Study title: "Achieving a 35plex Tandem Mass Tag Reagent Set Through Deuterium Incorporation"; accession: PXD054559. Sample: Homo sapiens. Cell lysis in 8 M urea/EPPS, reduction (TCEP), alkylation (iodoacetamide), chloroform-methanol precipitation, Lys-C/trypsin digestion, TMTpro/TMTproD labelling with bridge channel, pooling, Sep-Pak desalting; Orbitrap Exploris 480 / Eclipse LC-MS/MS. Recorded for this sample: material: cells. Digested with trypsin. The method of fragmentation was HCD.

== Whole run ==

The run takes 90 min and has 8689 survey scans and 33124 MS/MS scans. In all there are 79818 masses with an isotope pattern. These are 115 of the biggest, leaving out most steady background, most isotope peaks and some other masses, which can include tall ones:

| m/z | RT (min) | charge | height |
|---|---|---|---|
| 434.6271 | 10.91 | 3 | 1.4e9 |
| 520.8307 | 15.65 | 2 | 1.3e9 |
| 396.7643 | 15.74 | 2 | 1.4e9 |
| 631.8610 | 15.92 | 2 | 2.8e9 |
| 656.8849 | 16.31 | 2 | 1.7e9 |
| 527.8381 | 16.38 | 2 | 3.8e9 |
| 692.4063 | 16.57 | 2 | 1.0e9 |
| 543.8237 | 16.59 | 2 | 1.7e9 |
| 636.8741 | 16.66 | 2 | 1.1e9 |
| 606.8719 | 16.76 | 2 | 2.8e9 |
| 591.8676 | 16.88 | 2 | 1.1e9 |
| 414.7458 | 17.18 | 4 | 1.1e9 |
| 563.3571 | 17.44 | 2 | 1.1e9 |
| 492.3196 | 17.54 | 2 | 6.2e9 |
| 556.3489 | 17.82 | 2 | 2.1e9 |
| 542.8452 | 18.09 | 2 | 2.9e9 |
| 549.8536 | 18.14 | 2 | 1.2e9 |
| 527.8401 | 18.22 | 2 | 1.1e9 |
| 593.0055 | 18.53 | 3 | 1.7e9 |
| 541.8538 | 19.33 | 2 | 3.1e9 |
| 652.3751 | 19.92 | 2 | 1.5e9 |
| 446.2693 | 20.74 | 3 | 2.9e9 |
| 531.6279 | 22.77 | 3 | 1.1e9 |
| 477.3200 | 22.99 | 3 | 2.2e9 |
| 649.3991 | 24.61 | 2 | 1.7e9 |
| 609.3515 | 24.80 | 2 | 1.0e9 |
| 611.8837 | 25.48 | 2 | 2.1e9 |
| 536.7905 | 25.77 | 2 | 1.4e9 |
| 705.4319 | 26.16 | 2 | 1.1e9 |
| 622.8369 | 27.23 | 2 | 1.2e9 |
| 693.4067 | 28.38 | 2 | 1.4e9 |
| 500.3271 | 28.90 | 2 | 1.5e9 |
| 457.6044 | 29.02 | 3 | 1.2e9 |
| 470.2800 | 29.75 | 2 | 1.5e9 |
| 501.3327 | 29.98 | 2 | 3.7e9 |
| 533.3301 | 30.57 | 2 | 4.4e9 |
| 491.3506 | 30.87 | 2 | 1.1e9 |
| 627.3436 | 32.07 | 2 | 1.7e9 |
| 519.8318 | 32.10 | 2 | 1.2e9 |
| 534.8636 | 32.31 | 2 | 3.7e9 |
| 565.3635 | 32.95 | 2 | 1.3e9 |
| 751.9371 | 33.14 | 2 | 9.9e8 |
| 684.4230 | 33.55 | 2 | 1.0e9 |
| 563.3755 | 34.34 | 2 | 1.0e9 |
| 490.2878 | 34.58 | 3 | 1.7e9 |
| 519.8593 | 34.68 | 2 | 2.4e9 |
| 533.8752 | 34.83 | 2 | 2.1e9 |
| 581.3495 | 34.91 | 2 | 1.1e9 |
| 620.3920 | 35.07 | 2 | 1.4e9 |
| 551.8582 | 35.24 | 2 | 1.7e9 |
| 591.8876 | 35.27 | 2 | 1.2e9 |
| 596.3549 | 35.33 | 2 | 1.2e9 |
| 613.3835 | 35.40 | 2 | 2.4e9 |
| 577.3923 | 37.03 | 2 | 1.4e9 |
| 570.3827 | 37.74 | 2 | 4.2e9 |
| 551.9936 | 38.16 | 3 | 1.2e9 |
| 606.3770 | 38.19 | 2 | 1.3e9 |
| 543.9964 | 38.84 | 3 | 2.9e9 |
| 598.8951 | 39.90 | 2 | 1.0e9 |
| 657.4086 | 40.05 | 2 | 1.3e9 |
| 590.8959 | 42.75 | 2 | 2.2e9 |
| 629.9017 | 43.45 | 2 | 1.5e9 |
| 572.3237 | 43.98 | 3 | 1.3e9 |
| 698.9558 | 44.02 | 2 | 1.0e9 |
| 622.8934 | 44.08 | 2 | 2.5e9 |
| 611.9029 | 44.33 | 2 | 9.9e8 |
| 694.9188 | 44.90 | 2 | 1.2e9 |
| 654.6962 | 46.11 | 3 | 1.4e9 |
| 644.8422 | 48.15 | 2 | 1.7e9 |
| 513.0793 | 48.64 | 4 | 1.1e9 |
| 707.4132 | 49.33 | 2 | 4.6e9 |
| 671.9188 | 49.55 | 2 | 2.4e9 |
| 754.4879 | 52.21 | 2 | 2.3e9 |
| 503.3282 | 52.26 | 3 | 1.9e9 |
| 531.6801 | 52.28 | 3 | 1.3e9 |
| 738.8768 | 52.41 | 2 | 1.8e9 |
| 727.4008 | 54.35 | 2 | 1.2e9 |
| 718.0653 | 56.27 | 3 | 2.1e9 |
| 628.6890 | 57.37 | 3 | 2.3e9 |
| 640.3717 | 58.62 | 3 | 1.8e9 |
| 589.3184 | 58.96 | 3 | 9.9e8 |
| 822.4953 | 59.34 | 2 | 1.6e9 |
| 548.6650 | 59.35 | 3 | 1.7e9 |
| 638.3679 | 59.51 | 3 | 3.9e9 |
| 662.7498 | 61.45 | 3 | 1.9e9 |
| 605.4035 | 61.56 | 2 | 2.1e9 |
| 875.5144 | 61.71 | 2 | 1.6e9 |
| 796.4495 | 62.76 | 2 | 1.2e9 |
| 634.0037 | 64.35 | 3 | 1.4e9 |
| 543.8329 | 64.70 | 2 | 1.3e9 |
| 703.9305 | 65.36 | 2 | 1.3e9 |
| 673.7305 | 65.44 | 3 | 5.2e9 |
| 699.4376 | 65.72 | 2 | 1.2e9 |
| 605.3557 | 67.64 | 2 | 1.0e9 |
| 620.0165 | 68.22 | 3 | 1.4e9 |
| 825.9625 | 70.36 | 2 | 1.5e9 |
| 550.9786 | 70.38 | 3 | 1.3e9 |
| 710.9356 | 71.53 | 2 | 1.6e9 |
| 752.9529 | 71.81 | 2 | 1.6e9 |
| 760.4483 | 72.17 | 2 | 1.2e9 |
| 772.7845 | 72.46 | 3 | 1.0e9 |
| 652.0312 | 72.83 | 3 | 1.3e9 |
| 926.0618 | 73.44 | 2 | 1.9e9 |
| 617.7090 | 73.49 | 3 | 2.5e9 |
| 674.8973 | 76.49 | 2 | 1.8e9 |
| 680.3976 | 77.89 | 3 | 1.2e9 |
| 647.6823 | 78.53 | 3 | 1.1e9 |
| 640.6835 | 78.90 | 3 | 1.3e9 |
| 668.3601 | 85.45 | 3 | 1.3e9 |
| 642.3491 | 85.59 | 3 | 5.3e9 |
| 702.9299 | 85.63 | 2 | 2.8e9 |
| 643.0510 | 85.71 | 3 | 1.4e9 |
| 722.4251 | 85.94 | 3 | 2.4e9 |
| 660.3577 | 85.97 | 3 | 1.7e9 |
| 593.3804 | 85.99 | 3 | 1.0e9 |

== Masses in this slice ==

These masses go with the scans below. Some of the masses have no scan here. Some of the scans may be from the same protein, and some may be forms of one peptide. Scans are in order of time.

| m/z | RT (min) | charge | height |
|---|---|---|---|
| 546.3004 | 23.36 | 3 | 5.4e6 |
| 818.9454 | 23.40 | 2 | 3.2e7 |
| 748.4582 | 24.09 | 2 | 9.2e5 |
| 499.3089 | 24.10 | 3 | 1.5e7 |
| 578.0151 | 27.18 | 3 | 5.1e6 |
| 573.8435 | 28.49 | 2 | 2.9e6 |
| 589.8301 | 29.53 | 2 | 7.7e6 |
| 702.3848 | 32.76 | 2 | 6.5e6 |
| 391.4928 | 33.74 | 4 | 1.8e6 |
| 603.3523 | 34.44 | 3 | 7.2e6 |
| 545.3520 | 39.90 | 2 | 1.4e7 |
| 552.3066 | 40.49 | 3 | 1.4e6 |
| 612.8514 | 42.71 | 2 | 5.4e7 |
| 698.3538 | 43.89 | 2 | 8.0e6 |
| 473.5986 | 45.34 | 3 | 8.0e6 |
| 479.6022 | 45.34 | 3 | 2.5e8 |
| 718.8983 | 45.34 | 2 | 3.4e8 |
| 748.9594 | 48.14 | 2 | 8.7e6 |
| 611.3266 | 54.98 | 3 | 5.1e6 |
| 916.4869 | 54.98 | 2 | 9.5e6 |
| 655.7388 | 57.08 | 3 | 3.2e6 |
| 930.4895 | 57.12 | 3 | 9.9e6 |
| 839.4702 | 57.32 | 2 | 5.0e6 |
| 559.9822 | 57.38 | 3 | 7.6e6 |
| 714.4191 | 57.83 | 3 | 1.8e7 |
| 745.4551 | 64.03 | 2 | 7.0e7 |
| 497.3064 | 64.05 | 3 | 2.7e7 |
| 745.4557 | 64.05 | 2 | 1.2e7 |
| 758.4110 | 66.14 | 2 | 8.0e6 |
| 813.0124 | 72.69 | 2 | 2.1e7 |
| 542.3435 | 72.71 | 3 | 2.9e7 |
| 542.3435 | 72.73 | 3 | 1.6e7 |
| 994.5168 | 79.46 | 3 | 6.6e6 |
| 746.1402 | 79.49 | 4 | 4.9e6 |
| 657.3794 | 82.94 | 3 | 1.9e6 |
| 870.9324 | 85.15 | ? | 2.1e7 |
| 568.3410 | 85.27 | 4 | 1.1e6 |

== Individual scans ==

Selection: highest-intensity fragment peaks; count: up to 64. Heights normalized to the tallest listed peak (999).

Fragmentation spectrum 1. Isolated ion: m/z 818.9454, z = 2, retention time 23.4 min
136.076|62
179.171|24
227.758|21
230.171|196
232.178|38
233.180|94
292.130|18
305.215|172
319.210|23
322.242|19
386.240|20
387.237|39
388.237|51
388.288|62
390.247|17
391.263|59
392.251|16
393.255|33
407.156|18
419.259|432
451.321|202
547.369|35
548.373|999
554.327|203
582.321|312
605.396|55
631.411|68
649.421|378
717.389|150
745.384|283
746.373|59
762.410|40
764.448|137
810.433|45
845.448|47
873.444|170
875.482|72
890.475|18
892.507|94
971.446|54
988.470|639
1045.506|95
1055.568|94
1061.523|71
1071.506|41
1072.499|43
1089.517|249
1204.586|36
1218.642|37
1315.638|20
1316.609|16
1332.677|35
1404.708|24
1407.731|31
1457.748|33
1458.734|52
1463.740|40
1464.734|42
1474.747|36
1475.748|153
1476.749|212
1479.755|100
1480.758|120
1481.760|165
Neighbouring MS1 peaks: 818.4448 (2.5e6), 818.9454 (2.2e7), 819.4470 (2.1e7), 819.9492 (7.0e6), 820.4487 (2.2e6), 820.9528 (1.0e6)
Best hit: (tmtpro)-NYYQDTPK(tmtpro)
Conf.: 99%
From: Nucleolar protein 16 (NOP16, Q9Y3C1)
Peaks accounted for: 136.076 (immonium Y), 292.130 (int. YQ), 305.215 (whole tag), 391.263 (a1), 407.156 (int. YQD), 419.259 (b1), 451.321 (y1), 548.373 (y2), 554.327 (a2), 582.321 (b2), 631.411 (y3-H2O), 649.421 (y3), 717.389 (a3), 745.384 (b3), 764.448 (y4), 810.433 (precursor-NH3++), 845.448 (a4), 873.444 (b4), 875.482 (y5-NH3), 892.507 (y5), 971.446 (b5-NH3), 988.470 (b5), 1055.568 (y6), 1061.523 (a6), 1071.506 (b6-H2O), 1072.499 (b6-NH3), 1089.517 (b6), 1218.642 (y7)

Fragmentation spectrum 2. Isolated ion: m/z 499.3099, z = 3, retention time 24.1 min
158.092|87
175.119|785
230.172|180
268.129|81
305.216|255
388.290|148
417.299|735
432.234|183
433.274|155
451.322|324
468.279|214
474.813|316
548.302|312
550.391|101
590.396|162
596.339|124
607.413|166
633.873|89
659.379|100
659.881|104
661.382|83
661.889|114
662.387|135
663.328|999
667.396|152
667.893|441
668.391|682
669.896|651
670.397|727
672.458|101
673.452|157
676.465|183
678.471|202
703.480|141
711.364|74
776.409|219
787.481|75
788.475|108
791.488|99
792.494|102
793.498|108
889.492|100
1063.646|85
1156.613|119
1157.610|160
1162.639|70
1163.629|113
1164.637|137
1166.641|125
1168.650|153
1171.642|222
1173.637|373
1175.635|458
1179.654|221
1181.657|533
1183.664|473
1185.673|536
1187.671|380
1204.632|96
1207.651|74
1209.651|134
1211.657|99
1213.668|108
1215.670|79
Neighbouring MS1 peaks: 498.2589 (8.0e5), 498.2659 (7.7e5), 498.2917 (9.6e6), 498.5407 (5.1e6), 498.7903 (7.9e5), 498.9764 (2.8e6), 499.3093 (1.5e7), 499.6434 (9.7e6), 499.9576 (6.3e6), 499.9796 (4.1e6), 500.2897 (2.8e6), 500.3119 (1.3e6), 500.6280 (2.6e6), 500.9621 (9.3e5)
Best hit: (tmtpro)-QDDILK(tmtpro)R
Conf.: 99%
From: Aminoacyl tRNA synthase complex-interacting multifunctional protein 2 (AIMP2, Q13155)
Peaks accounted for: 158.092 (y1-NH3), 175.119 (y1), 305.216 (whole tag), 417.299 (y4++), 433.274 (b1), 474.813 (y5++), 548.302 (b2), 590.396 (y2-NH3), 663.328 (b3), 703.480 (y3-NH3), 776.409 (b4), 889.492 (b5), 1063.646 (y6)

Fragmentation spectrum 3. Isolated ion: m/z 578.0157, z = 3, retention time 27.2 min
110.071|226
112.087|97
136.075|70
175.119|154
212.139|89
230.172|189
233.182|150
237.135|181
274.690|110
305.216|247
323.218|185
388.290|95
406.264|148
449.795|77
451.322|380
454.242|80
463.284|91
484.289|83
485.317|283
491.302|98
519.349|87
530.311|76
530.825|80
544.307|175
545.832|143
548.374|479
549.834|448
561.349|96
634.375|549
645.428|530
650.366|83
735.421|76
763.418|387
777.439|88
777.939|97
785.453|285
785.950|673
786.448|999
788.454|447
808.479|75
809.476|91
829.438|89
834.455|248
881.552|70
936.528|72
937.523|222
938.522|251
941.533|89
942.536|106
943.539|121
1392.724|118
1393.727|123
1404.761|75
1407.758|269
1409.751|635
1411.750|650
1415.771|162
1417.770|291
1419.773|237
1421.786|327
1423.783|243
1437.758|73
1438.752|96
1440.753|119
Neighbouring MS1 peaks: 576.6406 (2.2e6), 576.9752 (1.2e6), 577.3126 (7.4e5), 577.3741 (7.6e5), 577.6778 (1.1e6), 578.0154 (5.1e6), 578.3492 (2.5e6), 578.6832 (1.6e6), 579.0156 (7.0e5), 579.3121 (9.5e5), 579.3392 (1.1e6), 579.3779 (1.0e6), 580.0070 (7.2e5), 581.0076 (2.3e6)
Best hit: (tmtpro)-TLDEAPRPPK(tmtpro)
Conf.: 99%
From: Misshapen-like kinase 1 (MINK1, Q8N4C8)
Peaks accounted for: 112.087 (immonium R-NH3), 274.690 (y2++), 305.216 (whole tag), 323.218 (y3++), 406.264 (b1), 449.795 (y5++), 451.322 (y1), 454.242 (int. EAPR), 485.317 (y6++), 519.349 (b2), 544.307 (b7++), 548.374 (y2), 549.834 (y7++), 634.375 (b3), 645.428 (y3), 735.421 (a4), 763.418 (b4), 834.455 (b5), 881.552 (y5-NH3)

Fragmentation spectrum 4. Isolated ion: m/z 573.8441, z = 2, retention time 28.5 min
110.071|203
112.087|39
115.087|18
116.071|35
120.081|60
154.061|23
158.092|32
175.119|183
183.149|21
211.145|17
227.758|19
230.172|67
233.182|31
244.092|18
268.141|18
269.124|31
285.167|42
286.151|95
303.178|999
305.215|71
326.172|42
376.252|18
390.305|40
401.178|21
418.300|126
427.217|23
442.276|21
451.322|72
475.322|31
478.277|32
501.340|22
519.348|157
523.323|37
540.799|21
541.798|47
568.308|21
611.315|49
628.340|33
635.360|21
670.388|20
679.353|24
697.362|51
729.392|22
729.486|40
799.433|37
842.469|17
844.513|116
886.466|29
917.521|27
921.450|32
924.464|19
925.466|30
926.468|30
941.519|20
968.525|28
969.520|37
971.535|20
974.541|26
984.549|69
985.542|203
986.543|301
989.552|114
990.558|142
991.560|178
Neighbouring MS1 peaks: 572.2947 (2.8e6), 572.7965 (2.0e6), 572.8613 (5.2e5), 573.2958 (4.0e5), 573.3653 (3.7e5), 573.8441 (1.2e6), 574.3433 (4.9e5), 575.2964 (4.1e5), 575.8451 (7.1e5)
Best hit: (tmtpro)-LTPLDQR
Conf.: 95%
From: E3 ubiquitin-protein ligase RNF216 (RNF216, Q9NWF9)
Peaks accounted for: 112.087 (immonium R-NH3), 158.092 (y1-NH3), 175.119 (y1), 183.149 (int. PL-CO), 211.145 (int. PL), 244.092 (int. DQ), 285.167 (y2-H2O), 286.151 (y2-NH3), 303.178 (y2), 305.215 (whole tag), 326.172 (int. PLD), 390.305 (a1), 401.178 (y3-NH3), 418.300 (b1), 427.217 (int. TPLD), 501.340 (b2-H2O), 519.348 (b2), 611.315 (y5-NH3), 628.340 (y5), 729.392 (y6), 729.486 (b4), 844.513 (b5)

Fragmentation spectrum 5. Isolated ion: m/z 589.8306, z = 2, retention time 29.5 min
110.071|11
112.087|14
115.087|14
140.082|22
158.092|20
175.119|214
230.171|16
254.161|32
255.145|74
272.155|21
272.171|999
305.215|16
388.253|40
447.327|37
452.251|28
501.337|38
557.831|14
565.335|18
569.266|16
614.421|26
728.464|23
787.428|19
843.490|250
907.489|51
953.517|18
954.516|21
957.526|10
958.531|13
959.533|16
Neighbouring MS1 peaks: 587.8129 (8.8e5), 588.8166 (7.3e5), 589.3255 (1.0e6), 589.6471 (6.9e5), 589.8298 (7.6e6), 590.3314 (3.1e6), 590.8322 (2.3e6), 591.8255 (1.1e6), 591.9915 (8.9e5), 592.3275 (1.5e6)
Best hit: (tmtpro)-M(ox)IINDPR
Conf.: 95%
From: Pre-mRNA-processing factor 40 homolog A (PRPF40A, O75400)
Peaks accounted for: 112.087 (immonium R-NH3), 158.092 (y1-NH3), 175.119 (y1), 254.161 (y2-H2O), 255.145 (y2-NH3), 272.171 (y2), 305.215 (whole tag), 452.251 (b1), 501.337 (b2-CH4SO), 557.831 (precursor-CH4SO++), 565.335 (b2), 614.421 (b3-CH4SO), 728.464 (b4-CH4SO), 843.490 (b5-CH4SO), 907.489 (b5)

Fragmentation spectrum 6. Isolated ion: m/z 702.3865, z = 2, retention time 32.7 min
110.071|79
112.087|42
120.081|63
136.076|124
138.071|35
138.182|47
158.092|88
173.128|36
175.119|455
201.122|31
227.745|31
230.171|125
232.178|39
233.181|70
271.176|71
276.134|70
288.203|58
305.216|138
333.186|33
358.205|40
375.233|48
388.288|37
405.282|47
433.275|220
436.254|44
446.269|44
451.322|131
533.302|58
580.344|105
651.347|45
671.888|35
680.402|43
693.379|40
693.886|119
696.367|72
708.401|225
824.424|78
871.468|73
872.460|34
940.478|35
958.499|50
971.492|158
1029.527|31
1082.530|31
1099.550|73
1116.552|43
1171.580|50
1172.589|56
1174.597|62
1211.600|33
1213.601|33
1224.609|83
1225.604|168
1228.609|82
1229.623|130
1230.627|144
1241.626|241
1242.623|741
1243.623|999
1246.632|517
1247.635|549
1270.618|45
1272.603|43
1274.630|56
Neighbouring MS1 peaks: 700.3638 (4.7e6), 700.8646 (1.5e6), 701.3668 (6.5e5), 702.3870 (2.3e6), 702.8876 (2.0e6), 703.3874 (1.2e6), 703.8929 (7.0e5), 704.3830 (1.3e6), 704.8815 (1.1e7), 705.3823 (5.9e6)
Best hit: (tmtpro)-QFQYSASLR
Conf.: 99%
From: Zinc finger and BTB domain-containing protein 11 (ZBTB11, O95625)
Peaks accounted for: 112.087 (immonium R-NH3), 120.081 (immonium F), 136.076 (immonium Y), 158.092 (y1-NH3), 175.119 (y1), 271.176 (y2-NH3), 288.203 (y2), 305.216 (whole tag), 358.205 (y3-NH3), 375.233 (y3), 405.282 (a1), 433.275 (b1), 446.269 (y4), 533.302 (y5), 580.344 (b2), 680.402 (a3), 693.379 (precursor-H2O++), 696.367 (y6), 708.401 (b3), 824.424 (y7), 871.468 (b4), 940.478 (b5-H2O), 958.499 (b5), 971.492 (y8), 1029.527 (b6), 1099.550 (b7-NH3), 1116.552 (b7)

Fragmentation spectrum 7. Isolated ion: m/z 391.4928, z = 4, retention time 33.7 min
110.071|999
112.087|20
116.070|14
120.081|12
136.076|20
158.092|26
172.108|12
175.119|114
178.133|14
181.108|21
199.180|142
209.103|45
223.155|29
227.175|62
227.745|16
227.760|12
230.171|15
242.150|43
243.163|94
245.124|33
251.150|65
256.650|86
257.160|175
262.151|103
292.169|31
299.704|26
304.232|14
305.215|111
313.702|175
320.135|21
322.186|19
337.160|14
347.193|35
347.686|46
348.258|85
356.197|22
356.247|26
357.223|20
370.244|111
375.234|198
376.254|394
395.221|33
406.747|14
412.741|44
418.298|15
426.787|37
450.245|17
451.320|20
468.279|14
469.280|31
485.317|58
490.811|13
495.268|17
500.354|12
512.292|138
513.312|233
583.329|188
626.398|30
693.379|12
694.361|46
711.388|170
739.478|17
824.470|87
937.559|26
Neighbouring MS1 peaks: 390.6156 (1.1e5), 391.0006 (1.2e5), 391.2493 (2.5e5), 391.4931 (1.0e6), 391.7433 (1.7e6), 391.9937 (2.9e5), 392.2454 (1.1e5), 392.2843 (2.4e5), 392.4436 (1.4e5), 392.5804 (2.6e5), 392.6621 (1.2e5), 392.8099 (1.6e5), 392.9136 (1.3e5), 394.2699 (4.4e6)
Best hit: (tmtpro)-AHLLLQAHLSR
Conf.: 99%
From: Activating signal cointegrator 1 complex subunit 3 (ASCC3, Q8N3C0)
Peaks accounted for: 110.071 (immonium H), 112.087 (immonium R-NH3), 158.092 (y1-NH3), 175.119 (y1), 181.108 (int. AH-CO), 199.180 (int. LL-CO), 209.103 (int. AH), 223.155 (int. HL-CO), 227.175 (int. LL), 242.150 (int. LQ), 245.124 (y2-NH3), 251.150 (int. HL), 256.650 (y4++), 257.160 (b2++), 262.151 (y2), 292.169 (y5++), 305.215 (whole tag), 313.702 (b3++), 322.186 (int. AHL), 337.160 (int. QAH), 347.193 (y6-H2O++), 347.686 (y6-NH3++), 348.258 (a1), 356.197 (y6++), 357.223 (y3-H2O), 370.244 (b4++), 375.234 (y3), 376.254 (b1), 412.741 (y7++), 426.787 (b5++), 450.245 (int. LQAH), 469.280 (y8++), 485.317 (a2), 490.811 (b6++), 495.268 (y4-NH3), 512.292 (y4), 513.312 (b2), 583.329 (y5), 626.398 (b3), 693.379 (y6-H2O), 694.361 (y6-NH3), 711.388 (y6), 739.478 (b4), 824.470 (y7), 937.559 (y8)

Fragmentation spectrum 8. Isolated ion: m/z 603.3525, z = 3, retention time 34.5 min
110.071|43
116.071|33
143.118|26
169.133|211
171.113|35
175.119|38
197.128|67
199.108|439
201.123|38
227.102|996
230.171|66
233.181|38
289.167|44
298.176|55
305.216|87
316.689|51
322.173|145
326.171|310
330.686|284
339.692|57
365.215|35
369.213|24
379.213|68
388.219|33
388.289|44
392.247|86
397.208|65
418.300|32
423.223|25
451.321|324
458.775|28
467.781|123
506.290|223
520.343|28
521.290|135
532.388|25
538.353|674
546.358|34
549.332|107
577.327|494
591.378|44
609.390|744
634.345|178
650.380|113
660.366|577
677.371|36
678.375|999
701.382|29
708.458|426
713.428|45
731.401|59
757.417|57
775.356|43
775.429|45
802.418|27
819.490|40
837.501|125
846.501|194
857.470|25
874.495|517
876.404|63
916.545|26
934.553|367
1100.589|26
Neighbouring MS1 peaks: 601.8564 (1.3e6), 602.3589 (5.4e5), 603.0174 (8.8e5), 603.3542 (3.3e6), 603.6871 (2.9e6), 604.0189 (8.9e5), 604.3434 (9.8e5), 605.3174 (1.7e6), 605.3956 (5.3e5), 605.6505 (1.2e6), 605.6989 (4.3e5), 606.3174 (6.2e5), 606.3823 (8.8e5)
Best hit: (tmtpro)-SNATPVPEVASK(tmtpro)
Conf.: 99%
From: Neurabin-1 (PPP1R9A, Q9ULJ8)
Peaks accounted for: 143.118 (int. VA-CO), 169.133 (int. PV-CO), 171.113 (int. VA), 197.128 (int. PV), 199.108 (int. TP), 227.102 (int. PE), 298.176 (int. TPV), 305.216 (whole tag), 326.171 (int. VPE), 369.213 (int. ATPV), 392.247 (b1), 397.208 (int. PEVA), 423.223 (int. PVPE), 451.321 (y1), 458.775 (y6-H2O++), 467.781 (y6++), 506.290 (b2), 520.343 (y2-H2O), 538.353 (y2), 549.332 (a3), 577.327 (b3), 591.378 (y3-H2O), 609.390 (y3), 650.380 (a4), 660.366 (b4-H2O), 678.375 (b4), 708.458 (y4), 757.417 (b5-H2O), 775.429 (b5), 819.490 (y5-H2O), 837.501 (y5), 846.501 (a6), 857.470 (b6-NH3), 874.495 (b6), 916.545 (y6-H2O), 934.553 (y6), 1100.589 (b8)

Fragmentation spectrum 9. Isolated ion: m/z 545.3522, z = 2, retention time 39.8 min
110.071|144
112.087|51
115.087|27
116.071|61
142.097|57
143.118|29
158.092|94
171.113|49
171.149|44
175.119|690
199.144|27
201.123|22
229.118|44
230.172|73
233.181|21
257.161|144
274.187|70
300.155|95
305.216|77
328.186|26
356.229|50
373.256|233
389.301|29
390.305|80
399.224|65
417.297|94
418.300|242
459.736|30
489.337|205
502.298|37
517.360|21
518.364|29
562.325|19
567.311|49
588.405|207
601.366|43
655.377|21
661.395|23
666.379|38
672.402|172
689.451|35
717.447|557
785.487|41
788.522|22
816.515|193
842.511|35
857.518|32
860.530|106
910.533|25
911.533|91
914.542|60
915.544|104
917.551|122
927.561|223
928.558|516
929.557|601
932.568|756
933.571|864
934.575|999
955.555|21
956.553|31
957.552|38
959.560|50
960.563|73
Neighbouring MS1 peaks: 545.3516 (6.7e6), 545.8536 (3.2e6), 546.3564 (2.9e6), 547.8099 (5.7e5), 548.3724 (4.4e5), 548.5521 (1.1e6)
Best hit: (tmtpro)-IAVEVVR
Conf.: 99%
From: Iron-sulfur cluster transfer protein NUBPL (NUBPL, Q8TB37)
Peaks accounted for: 112.087 (immonium R-NH3), 158.092 (y1-NH3), 175.119 (y1), 257.161 (y2-NH3), 274.187 (y2), 300.155 (int. AVE), 305.216 (whole tag), 328.186 (int. VEV), 356.229 (y3-NH3), 373.256 (y3), 390.305 (a1), 399.224 (int. AVEV), 418.300 (b1), 489.337 (b2), 502.298 (y4), 588.405 (b3), 601.366 (y5), 655.377 (y6-NH3), 672.402 (y6), 689.451 (a4), 717.447 (b4), 788.522 (a5), 816.515 (b5)

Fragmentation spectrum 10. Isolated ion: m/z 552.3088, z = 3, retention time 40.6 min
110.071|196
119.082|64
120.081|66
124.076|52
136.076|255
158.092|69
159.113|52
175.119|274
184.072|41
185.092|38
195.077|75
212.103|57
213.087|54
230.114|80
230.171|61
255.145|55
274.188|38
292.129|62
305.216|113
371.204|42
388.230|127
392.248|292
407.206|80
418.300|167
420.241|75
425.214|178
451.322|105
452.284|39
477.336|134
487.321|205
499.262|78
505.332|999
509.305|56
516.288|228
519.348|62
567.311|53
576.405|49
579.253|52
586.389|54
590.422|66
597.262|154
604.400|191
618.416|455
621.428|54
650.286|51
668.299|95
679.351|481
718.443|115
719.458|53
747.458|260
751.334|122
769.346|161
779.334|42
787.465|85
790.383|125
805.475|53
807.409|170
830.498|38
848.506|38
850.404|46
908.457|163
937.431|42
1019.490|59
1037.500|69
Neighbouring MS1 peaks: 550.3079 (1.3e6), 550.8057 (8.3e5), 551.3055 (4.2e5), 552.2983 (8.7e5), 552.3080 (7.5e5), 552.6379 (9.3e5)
Best hit: (tmtpro)-SLLETQYQNVR
Conf.: 99%
From: N-alpha-acetyltransferase 80 (NAA80, Q93015)
Peaks accounted for: 136.076 (immonium Y), 158.092 (y1-NH3), 175.119 (y1), 212.103 (int. TQ-H2O), 230.114 (int. TQ), 274.188 (y2), 292.129 (int. QY), 305.216 (whole tag), 371.204 (y3-NH3), 388.230 (y3), 392.248 (b1), 477.336 (a2), 487.321 (b2-H2O), 499.262 (y4-NH3), 505.332 (b2), 516.288 (y4), 590.422 (a3), 618.416 (b3), 679.351 (y5), 719.458 (a4), 747.458 (b4), 790.383 (y6-NH3), 807.409 (y6), 830.498 (b5-H2O), 848.506 (b5), 908.457 (y7), 1019.490 (y8-H2O), 1037.500 (y8)

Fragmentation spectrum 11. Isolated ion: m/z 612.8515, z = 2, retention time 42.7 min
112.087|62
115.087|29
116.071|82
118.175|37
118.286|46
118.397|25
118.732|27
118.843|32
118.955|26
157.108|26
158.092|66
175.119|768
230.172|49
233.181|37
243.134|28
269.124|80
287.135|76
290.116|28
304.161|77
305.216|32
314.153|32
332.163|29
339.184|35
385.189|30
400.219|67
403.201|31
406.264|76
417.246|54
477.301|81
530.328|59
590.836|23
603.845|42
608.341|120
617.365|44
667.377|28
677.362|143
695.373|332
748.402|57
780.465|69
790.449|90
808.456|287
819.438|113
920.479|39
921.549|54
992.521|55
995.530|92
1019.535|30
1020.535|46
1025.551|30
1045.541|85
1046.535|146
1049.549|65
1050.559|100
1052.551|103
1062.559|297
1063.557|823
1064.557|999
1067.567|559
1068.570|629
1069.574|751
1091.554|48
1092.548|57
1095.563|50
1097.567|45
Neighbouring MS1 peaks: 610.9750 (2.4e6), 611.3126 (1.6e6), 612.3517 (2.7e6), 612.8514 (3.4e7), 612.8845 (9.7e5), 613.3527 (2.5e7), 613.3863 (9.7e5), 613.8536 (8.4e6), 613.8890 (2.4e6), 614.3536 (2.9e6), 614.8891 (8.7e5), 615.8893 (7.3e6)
Best hit: (tmtpro)-TAMSLIER
Conf.: 99%
From: Activating signal cointegrator 1 complex subunit 3 (ASCC3, Q8N3C0)
Peaks accounted for: 112.087 (immonium R-NH3), 157.108 (y1-H2O), 158.092 (y1-NH3), 175.119 (y1), 287.135 (y2-NH3), 290.116 (int. AMS), 304.161 (y2), 305.216 (whole tag), 314.153 (int. MSL-H2O), 332.163 (int. MSL), 400.219 (y3-NH3), 403.201 (int. AMSL), 406.264 (b1), 417.246 (y3), 477.301 (b2), 530.328 (y4), 603.845 (precursor-H2O++), 608.341 (b3), 617.365 (y5), 667.377 (a4), 677.362 (b4-H2O), 695.373 (b4), 748.402 (y6), 780.465 (a5), 790.449 (b5-H2O), 808.456 (b5), 819.438 (y7), 921.549 (b6)

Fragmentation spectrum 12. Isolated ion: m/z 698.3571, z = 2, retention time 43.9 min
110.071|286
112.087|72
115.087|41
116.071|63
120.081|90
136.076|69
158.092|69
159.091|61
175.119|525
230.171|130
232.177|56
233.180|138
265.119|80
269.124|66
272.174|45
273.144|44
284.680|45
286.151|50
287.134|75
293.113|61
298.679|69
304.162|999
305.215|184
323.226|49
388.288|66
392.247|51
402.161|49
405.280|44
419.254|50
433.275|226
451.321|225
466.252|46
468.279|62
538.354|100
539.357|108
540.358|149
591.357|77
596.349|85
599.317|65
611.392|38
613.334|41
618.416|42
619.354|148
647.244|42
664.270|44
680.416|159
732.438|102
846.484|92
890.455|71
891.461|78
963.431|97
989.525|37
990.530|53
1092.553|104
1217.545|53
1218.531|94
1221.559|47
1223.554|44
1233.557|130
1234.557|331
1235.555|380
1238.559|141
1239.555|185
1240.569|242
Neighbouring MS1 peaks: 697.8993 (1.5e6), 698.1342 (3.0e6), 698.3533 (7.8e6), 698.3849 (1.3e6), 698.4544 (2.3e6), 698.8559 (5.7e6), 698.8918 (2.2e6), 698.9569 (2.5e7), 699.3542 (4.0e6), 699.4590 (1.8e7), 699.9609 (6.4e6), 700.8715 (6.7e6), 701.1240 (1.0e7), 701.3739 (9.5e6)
Best hit: (tmtpro)-QWLNMDER
Conf.: 99%
From: Activating signal cointegrator 1 complex subunit 3 (ASCC3, Q8N3C0)
Peaks accounted for: 112.087 (immonium R-NH3), 158.092 (y1-NH3), 159.091 (immonium W), 175.119 (y1), 286.151 (y2-H2O), 287.134 (y2-NH3), 304.162 (y2), 305.215 (whole tag), 402.161 (y3-NH3), 405.280 (a1), 433.275 (b1), 591.357 (a2), 619.354 (b2), 647.244 (y5-NH3), 664.270 (y5), 732.438 (b3), 846.484 (b4), 963.431 (y7), 1092.553 (b6)

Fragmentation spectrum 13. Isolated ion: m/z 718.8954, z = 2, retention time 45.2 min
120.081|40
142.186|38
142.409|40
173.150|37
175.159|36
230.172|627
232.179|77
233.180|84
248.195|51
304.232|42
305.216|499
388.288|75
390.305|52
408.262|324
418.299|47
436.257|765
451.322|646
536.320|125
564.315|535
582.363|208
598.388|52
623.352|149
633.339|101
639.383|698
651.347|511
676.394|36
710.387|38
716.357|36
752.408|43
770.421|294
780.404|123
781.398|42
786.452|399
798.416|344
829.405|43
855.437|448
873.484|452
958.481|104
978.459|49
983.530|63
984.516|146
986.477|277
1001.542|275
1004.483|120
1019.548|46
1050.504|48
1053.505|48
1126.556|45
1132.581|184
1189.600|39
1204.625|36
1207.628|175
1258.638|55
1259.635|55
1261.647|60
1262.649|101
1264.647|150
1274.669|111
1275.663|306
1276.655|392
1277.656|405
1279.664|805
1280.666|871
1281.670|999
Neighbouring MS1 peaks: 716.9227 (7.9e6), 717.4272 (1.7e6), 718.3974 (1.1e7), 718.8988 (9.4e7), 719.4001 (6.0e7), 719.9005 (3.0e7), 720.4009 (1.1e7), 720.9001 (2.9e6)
Best hit: (tmtpro)-MQSFGMK(tmtpro)
Conf.: 90%
From: D-3-phosphoglycerate dehydrogenase (PHGDH, O43175)
Peaks accounted for: 120.081 (immonium F), 305.216 (whole tag), 408.262 (a1), 436.257 (b1), 451.322 (y1), 536.320 (a2), 564.315 (b2), 582.363 (y2), 623.352 (a3), 633.339 (b3-H2O), 639.383 (y3), 651.347 (b3), 710.387 (precursor-NH3++), 770.421 (a4), 780.404 (b4-H2O), 786.452 (y4), 798.416 (b4), 855.437 (b5), 873.484 (y5), 958.481 (a6), 983.530 (y6-H2O), 984.516 (y6-NH3), 986.477 (b6), 1001.542 (y6)

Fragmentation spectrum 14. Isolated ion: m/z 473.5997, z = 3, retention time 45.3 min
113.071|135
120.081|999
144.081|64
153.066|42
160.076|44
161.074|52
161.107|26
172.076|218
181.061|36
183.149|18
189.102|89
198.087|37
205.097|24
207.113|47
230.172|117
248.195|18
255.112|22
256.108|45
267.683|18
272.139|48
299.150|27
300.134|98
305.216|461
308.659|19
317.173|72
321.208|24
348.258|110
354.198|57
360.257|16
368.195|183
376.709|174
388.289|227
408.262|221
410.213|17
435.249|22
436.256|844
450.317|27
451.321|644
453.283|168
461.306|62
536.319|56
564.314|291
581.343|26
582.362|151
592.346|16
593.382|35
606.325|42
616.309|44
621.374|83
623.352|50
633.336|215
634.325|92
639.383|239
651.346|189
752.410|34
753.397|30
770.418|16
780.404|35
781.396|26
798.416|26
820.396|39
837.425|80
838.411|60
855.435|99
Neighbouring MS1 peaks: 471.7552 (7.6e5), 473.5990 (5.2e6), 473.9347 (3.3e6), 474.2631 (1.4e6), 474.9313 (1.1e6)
Best hit: unidentified

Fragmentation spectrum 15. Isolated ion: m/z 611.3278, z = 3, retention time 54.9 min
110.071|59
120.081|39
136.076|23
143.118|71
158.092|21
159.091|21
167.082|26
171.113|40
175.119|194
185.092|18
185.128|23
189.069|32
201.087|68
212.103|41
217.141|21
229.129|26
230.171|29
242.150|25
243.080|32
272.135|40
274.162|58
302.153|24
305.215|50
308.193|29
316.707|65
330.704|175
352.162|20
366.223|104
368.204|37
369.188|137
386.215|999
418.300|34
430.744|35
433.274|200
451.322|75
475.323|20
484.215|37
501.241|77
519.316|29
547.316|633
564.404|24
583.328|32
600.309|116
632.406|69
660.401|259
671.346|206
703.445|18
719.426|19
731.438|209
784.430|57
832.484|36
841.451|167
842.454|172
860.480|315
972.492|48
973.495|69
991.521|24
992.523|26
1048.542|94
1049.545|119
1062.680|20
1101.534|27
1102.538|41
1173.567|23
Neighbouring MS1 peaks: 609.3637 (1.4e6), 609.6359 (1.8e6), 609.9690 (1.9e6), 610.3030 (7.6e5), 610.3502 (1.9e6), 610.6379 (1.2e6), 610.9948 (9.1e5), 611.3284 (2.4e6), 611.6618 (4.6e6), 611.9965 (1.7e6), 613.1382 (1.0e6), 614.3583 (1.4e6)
Best hit: (tmtpro)-QNLAEMGLAVDPNR
Conf.: 99%
From: Nucleolar protein 16 (NOP16, Q9Y3C1)
Peaks accounted for: 143.118 (int. GL-CO), 158.092 (y1-NH3), 171.113 (int. GL), 175.119 (y1), 185.128 (int. LA), 189.069 (int. MG), 201.087 (int. AE), 212.103 (int. PN), 242.150 (int. GLA), 272.135 (y2-NH3), 302.153 (int. MGL), 305.215 (whole tag), 368.204 (y3-H2O), 369.188 (y3-NH3), 386.215 (y3), 433.274 (b1), 484.215 (y4-NH3), 501.241 (y4), 519.316 (a2), 547.316 (b2), 600.309 (y5), 632.406 (a3), 660.401 (b3), 671.346 (y6), 703.445 (a4), 731.438 (b4), 784.430 (y7), 832.484 (a5), 841.451 (y8), 842.454 (y8 isotope), 860.480 (b5), 972.492 (y9), 991.521 (b6), 992.523 (b6 isotope), 1048.542 (b7), 1049.545 (b7 isotope), 1101.534 (y10)

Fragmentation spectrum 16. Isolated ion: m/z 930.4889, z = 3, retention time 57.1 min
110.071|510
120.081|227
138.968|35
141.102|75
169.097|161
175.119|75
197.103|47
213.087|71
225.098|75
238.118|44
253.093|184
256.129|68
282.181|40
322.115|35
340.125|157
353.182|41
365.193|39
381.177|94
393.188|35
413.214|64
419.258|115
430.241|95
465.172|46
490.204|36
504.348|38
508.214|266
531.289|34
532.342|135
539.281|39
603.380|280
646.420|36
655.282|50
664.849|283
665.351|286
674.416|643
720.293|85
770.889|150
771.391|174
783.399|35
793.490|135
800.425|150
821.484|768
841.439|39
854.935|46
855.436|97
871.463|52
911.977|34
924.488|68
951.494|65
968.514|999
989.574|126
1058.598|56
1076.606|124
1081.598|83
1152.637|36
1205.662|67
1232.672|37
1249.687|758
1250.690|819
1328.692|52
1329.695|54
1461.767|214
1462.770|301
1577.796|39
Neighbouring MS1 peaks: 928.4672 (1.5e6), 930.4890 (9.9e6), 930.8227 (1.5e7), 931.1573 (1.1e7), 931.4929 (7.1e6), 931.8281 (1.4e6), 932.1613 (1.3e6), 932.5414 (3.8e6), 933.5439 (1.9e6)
Best hit: (tmtpro)-NLAAFPASHDPDPAIPAPTATPSAR
Conf.: 99%
From: Misshapen-like kinase 1 (MINK1, Q8N4C8)
Peaks accounted for: 110.071 (immonium H), 120.081 (immonium F), 141.102 (int. PA-CO), 169.097 (int. PA), 175.119 (y1), 197.103 (int. SH-CO), 213.087 (int. DP), 225.098 (int. SH), 238.118 (int. PAS-H2O), 253.093 (int. HD), 256.129 (int. PAS), 282.181 (int. PAI), 322.115 (int. SHD-H2O), 340.125 (int. SHD), 381.177 (int. PDPA), 393.188 (int. PASH), 413.214 (y4-NH3), 419.258 (b1), 430.241 (y4), 465.172 (int. HDPD), 504.348 (a2), 508.214 (int. PASHD), 531.289 (y5), 532.342 (b2), 539.281 (int. PAPTAT), 603.380 (b3), 646.420 (a4), 664.849 (b10++), 665.351 (b10++ isotope), 674.416 (b4), 770.889 (b12++), 771.391 (b12++ isotope), 783.399 (y8-NH3), 793.490 (a5), 800.425 (y8), 821.484 (b5), 854.935 (b14++), 871.463 (y9), 924.488 (precursor-H2O+++), 951.494 (y10-NH3), 968.514 (y10), 989.574 (b7), 1058.598 (b8-H2O), 1076.606 (b8), 1081.598 (y11), 1152.637 (y12), 1232.672 (y13-NH3), 1249.687 (y13), 1250.690 (y13 isotope), 1328.692 (b10), 1329.695 (b10 isotope), 1461.767 (y15), 1462.770 (y15 isotope)

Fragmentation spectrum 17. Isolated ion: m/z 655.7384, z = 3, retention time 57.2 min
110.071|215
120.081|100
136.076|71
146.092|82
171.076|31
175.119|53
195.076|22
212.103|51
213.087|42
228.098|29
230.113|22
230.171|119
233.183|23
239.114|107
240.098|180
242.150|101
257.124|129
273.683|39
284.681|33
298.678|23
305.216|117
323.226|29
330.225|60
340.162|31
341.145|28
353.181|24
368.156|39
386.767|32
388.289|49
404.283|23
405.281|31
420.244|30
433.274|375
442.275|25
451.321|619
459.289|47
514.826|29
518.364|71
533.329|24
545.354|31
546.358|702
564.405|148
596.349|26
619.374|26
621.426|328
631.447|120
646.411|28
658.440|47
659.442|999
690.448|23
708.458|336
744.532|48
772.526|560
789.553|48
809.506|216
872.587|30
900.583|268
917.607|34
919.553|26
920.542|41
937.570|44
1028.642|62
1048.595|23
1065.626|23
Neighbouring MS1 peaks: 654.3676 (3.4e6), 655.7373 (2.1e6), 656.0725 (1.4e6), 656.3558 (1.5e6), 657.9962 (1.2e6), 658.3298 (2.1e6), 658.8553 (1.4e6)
Best hit: (tmtpro)-QLLLQQQTSGLK(tmtpro)
Conf.: 99%
From: Forkhead box protein P2 (FOXP2, O15409)
Peaks accounted for: 212.103 (int. QT-H2O), 230.113 (int. QT), 242.150 (int. LQ), 257.124 (int. QQ), 305.216 (whole tag), 405.281 (a1), 433.274 (b1), 451.321 (y1), 518.364 (a2), 546.358 (b2), 564.405 (y2), 621.426 (y3), 631.447 (a3), 659.442 (b3), 690.448 (y4-H2O), 708.458 (y4), 744.532 (a4), 772.526 (b4), 809.506 (y5), 872.587 (a5), 900.583 (b5), 919.553 (y6-H2O), 920.542 (y6-NH3), 937.570 (y6), 1028.642 (b6), 1048.595 (y7-NH3), 1065.626 (y7)

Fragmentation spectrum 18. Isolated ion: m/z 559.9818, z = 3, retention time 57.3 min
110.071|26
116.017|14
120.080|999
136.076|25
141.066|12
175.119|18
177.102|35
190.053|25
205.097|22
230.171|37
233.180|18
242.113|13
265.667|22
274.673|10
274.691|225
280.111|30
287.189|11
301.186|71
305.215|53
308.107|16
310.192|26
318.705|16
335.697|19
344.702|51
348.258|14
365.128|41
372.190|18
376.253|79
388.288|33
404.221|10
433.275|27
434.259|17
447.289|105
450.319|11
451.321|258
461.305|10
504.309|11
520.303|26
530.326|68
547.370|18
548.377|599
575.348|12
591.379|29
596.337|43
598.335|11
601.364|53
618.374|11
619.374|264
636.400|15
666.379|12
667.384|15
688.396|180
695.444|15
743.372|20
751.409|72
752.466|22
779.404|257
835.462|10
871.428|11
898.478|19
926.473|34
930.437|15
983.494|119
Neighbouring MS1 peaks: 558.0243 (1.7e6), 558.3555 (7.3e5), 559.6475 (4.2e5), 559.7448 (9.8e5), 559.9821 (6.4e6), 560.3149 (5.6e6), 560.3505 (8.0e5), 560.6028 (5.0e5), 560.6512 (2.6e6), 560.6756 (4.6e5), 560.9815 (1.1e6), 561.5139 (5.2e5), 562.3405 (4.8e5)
Best hit: (tmtpro)-AATAC(cam)FGFPK(tmtpro)
Conf.: 99%
From: tRNA (adenine(58)-N(1))-methyltransferase non-catalytic subunit TRM6 (TRMT6, Q9UJA5)
Peaks accounted for: 120.080 (immonium F), 177.102 (int. FG-CO), 205.097 (int. FG), 274.691 (y2++), 280.111 (int. C(cam)F-CO), 305.215 (whole tag), 308.107 (int. C(cam)F), 348.258 (a1), 365.128 (int. C(cam)FG), 376.253 (b1), 447.289 (b2), 451.321 (y1), 530.326 (b3-H2O), 548.377 (y2), 591.379 (a4), 601.364 (b4-H2O), 619.374 (b4), 695.444 (y3), 751.409 (a5), 752.466 (y4), 779.404 (b5), 898.478 (a6), 926.473 (b6), 983.494 (b7)

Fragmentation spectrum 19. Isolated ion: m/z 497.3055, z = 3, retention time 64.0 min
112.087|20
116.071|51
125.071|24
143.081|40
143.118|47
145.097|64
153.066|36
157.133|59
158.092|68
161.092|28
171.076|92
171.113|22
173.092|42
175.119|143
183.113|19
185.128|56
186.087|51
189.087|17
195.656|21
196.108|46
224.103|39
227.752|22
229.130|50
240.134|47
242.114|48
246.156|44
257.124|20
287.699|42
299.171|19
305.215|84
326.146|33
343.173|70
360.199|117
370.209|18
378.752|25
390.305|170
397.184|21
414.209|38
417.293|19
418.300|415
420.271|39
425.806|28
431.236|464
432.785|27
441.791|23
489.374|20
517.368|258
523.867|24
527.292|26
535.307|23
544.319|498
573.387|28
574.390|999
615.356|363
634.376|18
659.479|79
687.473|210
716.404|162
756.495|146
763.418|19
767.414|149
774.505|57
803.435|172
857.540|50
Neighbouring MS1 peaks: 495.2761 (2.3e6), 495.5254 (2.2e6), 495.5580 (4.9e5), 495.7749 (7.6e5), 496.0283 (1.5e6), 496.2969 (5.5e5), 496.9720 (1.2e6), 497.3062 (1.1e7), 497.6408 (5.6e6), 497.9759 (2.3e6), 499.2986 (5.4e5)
Best hit: (tmtpro)-IVGLSTALANAR
Conf.: 99%
From: Activating signal cointegrator 1 complex subunit 3 (ASCC3, Q8N3C0)
Peaks accounted for: 112.087 (immonium R-NH3), 143.118 (int. GL-CO), 145.097 (int. TA-CO), 157.133 (int. AL-CO), 158.092 (y1-NH3), 161.092 (int. ST-CO), 171.076 (int. ST-H2O), 171.113 (int. GL), 173.092 (int. TA), 175.119 (y1), 185.128 (int. AL), 186.087 (int. AN), 189.087 (int. ST), 229.130 (y2-NH3), 246.156 (y2), 257.124 (int. ANA), 299.171 (int. LAN), 305.215 (whole tag), 343.173 (y3-NH3), 360.199 (y3), 370.209 (int. ALAN), 390.305 (a1), 414.209 (y4-NH3), 418.300 (b1), 431.236 (y4), 489.374 (a2), 517.368 (b2), 527.292 (y5-NH3), 544.319 (y5), 574.390 (b3), 615.356 (y6), 659.479 (a4), 687.473 (b4), 716.404 (y7), 756.495 (b5-H2O), 774.505 (b5), 803.435 (y8), 857.540 (b6-H2O)

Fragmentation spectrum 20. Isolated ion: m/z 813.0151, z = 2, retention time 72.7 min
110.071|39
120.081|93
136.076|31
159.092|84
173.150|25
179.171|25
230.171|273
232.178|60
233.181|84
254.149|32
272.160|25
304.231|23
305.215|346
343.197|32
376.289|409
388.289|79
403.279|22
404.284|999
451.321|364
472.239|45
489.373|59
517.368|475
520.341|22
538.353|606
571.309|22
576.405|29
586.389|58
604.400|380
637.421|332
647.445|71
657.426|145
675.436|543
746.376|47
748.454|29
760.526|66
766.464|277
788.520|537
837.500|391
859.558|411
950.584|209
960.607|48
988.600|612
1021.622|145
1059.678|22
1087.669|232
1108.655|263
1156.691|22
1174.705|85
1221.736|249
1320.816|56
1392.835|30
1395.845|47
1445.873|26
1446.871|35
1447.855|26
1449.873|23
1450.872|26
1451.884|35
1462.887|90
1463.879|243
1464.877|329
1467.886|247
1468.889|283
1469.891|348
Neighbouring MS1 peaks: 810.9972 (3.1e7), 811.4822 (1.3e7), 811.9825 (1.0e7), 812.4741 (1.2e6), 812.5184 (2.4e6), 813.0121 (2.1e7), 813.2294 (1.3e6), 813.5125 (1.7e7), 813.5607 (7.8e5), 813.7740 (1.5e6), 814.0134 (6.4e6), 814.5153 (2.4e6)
Best hit: (tmtpro)-VISALAEVSK(tmtpro)
Conf.: 99%
From: Isoform 2 of Kinesin-like protein KIF1B (KIF1B, O60333-2) (or a close relative)
Peaks accounted for: 254.149 (int. ISA-H2O), 272.160 (int. ISA), 305.215 (whole tag), 343.197 (int. SALA), 376.289 (a1), 404.284 (b1), 451.321 (y1), 489.373 (a2), 517.368 (b2), 520.341 (y2-H2O), 538.353 (y2), 576.405 (a3), 586.389 (b3-H2O), 604.400 (b3), 637.421 (y3), 647.445 (a4), 657.426 (b4-H2O), 675.436 (b4), 748.454 (y4-H2O), 760.526 (a5), 766.464 (y4), 788.520 (b5), 837.500 (y5), 859.558 (b6), 950.584 (y6), 960.607 (a7), 988.600 (b7), 1021.622 (y7), 1059.678 (a8), 1087.669 (b8), 1108.655 (y8), 1156.691 (b9-H2O), 1174.705 (b9), 1221.736 (y9)

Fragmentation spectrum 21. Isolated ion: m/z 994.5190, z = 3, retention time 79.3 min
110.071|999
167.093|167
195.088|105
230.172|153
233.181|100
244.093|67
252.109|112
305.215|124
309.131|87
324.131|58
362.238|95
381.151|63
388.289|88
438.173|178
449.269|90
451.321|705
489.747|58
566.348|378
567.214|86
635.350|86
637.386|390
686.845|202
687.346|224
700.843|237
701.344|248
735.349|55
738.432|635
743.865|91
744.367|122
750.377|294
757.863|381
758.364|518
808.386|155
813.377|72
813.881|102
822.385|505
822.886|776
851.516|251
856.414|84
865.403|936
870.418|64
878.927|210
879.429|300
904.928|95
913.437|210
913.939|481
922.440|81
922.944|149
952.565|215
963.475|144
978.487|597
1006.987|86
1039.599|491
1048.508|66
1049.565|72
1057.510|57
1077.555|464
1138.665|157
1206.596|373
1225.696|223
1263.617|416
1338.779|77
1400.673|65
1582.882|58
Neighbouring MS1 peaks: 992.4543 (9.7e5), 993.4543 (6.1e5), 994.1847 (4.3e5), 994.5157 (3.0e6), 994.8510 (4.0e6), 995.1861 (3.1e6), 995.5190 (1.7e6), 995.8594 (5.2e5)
Best hit: (tmtpro)-GSWDDLVEGHNELSVSTLTADK(tmtpro)
Conf.: 99%
From: Activating signal cointegrator 1 complex subunit 3 (ASCC3, Q8N3C0)
Peaks accounted for: 110.071 (immonium H), 167.093 (int. GH-CO), 195.088 (int. GH), 244.093 (int. NE), 252.109 (int. HN), 305.215 (whole tag), 309.131 (int. GHN), 324.131 (int. EGH), 362.238 (b1), 381.151 (int. HNE), 438.173 (int. EGHN), 449.269 (b2), 451.321 (y1), 566.348 (y2), 635.350 (b3), 637.386 (y3), 700.843 (b10++), 701.344 (b10++ isotope), 738.432 (y4), 750.377 (b4), 757.863 (b11++), 758.364 (b11++ isotope), 813.377 (b12-H2O++), 813.881 (b12-H2O++ isotope), 822.385 (b12++), 822.886 (b12++ isotope), 851.516 (y5), 865.403 (b5), 870.418 (b13-NH3++), 878.927 (b13++), 879.429 (b13++ isotope), 913.437 (b14-H2O++), 913.939 (b14-NH3++), 922.440 (b14++), 922.944 (b14++ isotope), 952.565 (y6), 978.487 (b6), 1006.987 (b16-NH3++), 1039.599 (y7), 1049.565 (a7), 1057.510 (b17-NH3++), 1077.555 (b7), 1138.665 (y8), 1206.596 (b8), 1225.696 (y9), 1263.617 (b9), 1338.779 (y10), 1400.673 (b10)

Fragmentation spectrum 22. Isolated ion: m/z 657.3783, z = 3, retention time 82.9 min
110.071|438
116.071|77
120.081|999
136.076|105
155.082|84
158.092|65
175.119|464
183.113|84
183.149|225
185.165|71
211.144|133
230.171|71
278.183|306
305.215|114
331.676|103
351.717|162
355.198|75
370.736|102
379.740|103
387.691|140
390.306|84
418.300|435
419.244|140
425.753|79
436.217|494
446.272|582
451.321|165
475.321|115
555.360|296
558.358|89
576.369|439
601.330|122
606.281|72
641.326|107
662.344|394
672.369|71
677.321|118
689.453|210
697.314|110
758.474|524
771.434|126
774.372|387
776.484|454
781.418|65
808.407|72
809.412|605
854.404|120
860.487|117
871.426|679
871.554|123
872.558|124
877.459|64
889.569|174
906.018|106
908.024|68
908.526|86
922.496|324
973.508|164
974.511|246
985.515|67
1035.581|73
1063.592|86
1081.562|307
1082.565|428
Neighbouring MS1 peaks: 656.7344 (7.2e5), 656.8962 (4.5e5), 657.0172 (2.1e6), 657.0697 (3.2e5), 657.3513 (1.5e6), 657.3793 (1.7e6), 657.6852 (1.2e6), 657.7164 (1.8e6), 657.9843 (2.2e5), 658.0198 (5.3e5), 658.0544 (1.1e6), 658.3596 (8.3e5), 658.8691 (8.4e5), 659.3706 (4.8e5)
Best hit: (tmtpro)-LGTLSLPLPPAQTSDR
Conf.: 99%
From: DNA-directed RNA polymerase I subunit RPA49 (POLR1E, Q9GZS1)
Peaks accounted for: 158.092 (y1-NH3), 175.119 (y1), 183.149 (int. LP-CO), 211.144 (int. LP), 305.215 (whole tag), 387.691 (y7++), 390.306 (a1), 418.300 (b1), 436.217 (y8++), 475.321 (b2), 558.358 (b3-H2O), 576.369 (b3), 606.281 (y5), 677.321 (y6), 689.453 (b4), 758.474 (b5-H2O), 774.372 (y7), 776.484 (b5), 854.404 (y8-NH3), 871.426 (y8), 871.554 (b6-H2O), 872.558 (b6-H2O isotope), 889.569 (b6), 1081.562 (y10)

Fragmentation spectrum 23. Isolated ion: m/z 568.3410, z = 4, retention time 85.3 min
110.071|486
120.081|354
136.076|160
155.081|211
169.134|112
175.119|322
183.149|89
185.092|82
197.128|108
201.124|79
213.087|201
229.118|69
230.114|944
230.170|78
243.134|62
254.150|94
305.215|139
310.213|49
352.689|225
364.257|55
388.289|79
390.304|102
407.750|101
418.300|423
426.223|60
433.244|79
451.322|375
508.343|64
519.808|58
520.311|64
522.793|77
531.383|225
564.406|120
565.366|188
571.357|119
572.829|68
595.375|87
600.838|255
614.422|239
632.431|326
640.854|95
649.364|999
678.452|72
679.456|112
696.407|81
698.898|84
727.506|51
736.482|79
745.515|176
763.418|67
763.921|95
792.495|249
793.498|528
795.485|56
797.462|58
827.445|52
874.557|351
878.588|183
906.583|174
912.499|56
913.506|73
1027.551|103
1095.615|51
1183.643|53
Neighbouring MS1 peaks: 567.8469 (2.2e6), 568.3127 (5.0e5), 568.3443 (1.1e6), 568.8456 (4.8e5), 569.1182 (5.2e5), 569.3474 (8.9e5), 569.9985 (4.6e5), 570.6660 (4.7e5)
Best hit: (tmtpro)-LLTLEVPGVTESRPSVLR
Conf.: 99%
From: Helicase MOV-10 (MOV10, Q9HCE1)
Peaks accounted for: 175.119 (y1), 254.150 (int. VPG), 305.215 (whole tag), 390.304 (a1), 407.750 (y7++), 418.300 (b1), 433.244 (y12+++), 522.793 (y9++), 531.383 (b2), 571.357 (y5), 600.838 (y11++), 614.422 (b3-H2O), 632.431 (b3), 640.854 (y12-NH3++), 649.364 (y12++), 698.898 (y13++), 727.506 (b4-H2O), 745.515 (b4), 763.418 (y14++), 763.921 (y14++ isotope), 797.462 (y7-NH3), 874.557 (b5), 1027.551 (y9-NH3), 1183.643 (y11-NH3)

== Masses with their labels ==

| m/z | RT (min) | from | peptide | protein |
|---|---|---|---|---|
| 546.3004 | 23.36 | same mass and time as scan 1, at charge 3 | (tmtpro)-NYYQDTPK(tmtpro) | NOP16 |
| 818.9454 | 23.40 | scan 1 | (tmtpro)-NYYQDTPK(tmtpro) | NOP16 |
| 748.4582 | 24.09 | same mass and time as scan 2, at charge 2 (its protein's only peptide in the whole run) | (tmtpro)-QDDILK(tmtpro)R | AIMP2 (rests on one peptide) |
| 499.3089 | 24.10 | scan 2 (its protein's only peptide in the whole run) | (tmtpro)-QDDILK(tmtpro)R | AIMP2 (rests on one peptide) |
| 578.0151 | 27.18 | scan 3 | (tmtpro)-TLDEAPRPPK(tmtpro) | MINK1 |
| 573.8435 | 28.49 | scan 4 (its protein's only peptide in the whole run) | (tmtpro)-LTPLDQR | RNF216 (rests on one peptide) |
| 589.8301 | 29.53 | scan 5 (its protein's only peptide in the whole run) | (tmtpro)-M(ox)IINDPR | PRPF40A (rests on one peptide) |
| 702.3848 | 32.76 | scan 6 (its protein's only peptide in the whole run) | (tmtpro)-QFQYSASLR | ZBTB11 (rests on one peptide) |
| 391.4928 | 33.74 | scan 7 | (tmtpro)-AHLLLQAHLSR | ASCC3 |
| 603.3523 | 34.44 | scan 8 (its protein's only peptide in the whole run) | (tmtpro)-SNATPVPEVASK(tmtpro) | PPP1R9A (rests on one peptide) |
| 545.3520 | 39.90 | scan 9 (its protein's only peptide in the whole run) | (tmtpro)-IAVEVVR | NUBPL (rests on one peptide) |
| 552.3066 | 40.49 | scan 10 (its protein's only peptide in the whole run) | (tmtpro)-SLLETQYQNVR | NAA80 (rests on one peptide) |
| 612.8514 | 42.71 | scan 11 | (tmtpro)-TAMSLIER | ASCC3 |
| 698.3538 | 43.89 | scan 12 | (tmtpro)-QWLNMDER | ASCC3 |
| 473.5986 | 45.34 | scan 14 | unlabelled | - |
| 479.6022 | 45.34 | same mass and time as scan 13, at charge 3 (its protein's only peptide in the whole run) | (tmtpro)-MQSFGMK(tmtpro) | PHGDH (rests on one peptide) |
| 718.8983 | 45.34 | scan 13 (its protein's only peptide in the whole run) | (tmtpro)-MQSFGMK(tmtpro) | PHGDH (rests on one peptide) |
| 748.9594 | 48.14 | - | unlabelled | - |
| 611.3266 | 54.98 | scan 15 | (tmtpro)-QNLAEMGLAVDPNR | NOP16 |
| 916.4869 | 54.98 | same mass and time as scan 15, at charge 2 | (tmtpro)-QNLAEMGLAVDPNR | NOP16 |
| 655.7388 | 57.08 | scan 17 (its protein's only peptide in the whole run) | (tmtpro)-QLLLQQQTSGLK(tmtpro) | FOXP2 (rests on one peptide) |
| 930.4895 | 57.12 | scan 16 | (tmtpro)-NLAAFPASHDPDPAIPAPTATPSAR | MINK1 |
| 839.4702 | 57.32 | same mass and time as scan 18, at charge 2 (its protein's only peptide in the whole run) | (tmtpro)-AATAC(cam)FGFPK(tmtpro) | TRMT6 (rests on one peptide) |
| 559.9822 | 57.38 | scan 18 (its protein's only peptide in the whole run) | (tmtpro)-AATAC(cam)FGFPK(tmtpro) | TRMT6 (rests on one peptide) |
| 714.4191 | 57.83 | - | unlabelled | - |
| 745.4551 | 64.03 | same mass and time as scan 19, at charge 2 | (tmtpro)-IVGLSTALANAR | ASCC3 |
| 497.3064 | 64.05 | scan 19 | (tmtpro)-IVGLSTALANAR | ASCC3 |
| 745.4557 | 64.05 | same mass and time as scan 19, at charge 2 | (tmtpro)-IVGLSTALANAR | ASCC3 |
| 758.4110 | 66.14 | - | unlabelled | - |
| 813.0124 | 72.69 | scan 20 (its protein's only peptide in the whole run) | (tmtpro)-VISALAEVSK(tmtpro) | KIF1B (or a close relative) (rests on one peptide) |
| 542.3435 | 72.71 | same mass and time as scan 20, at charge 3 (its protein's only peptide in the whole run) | (tmtpro)-VISALAEVSK(tmtpro) | KIF1B (or a close relative) (rests on one peptide) |
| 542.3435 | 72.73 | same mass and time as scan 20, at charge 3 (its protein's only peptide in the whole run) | (tmtpro)-VISALAEVSK(tmtpro) | KIF1B (or a close relative) (rests on one peptide) |
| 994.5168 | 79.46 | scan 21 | (tmtpro)-GSWDDLVEGHNELSVSTLTADK(tmtpro) | ASCC3 |
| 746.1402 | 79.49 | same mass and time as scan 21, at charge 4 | (tmtpro)-GSWDDLVEGHNELSVSTLTADK(tmtpro) | ASCC3 |
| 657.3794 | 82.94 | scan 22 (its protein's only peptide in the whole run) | (tmtpro)-LGTLSLPLPPAQTSDR | POLR1E (rests on one peptide) |
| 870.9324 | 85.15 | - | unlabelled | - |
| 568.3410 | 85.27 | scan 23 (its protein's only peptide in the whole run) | (tmtpro)-LLTLEVPGVTESRPSVLR | MOV10 (rests on one peptide) |

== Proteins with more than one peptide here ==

- Scans 1 and 15: 2 peptides of Nucleolar protein 16 (NOP16, Q9Y3C1). These scans cover residues 51-64 and 139-146 of its 178 residues.
- Scans 3 and 16: 2 peptides of Misshapen-like kinase 1 (MINK1, Q8N4C8). These scans cover residues 609-633 and 809-818 of its 1332 residues.
- Scans 7, 11, 12, 19 and 21: 5 peptides of Activating signal cointegrator 1 complex subunit 3 (ASCC3, Q8N3C0). These scans cover residues 731-738, 1486-1497, 1587-1594, 1891-1901 and 2044-2065 of its 2202 residues.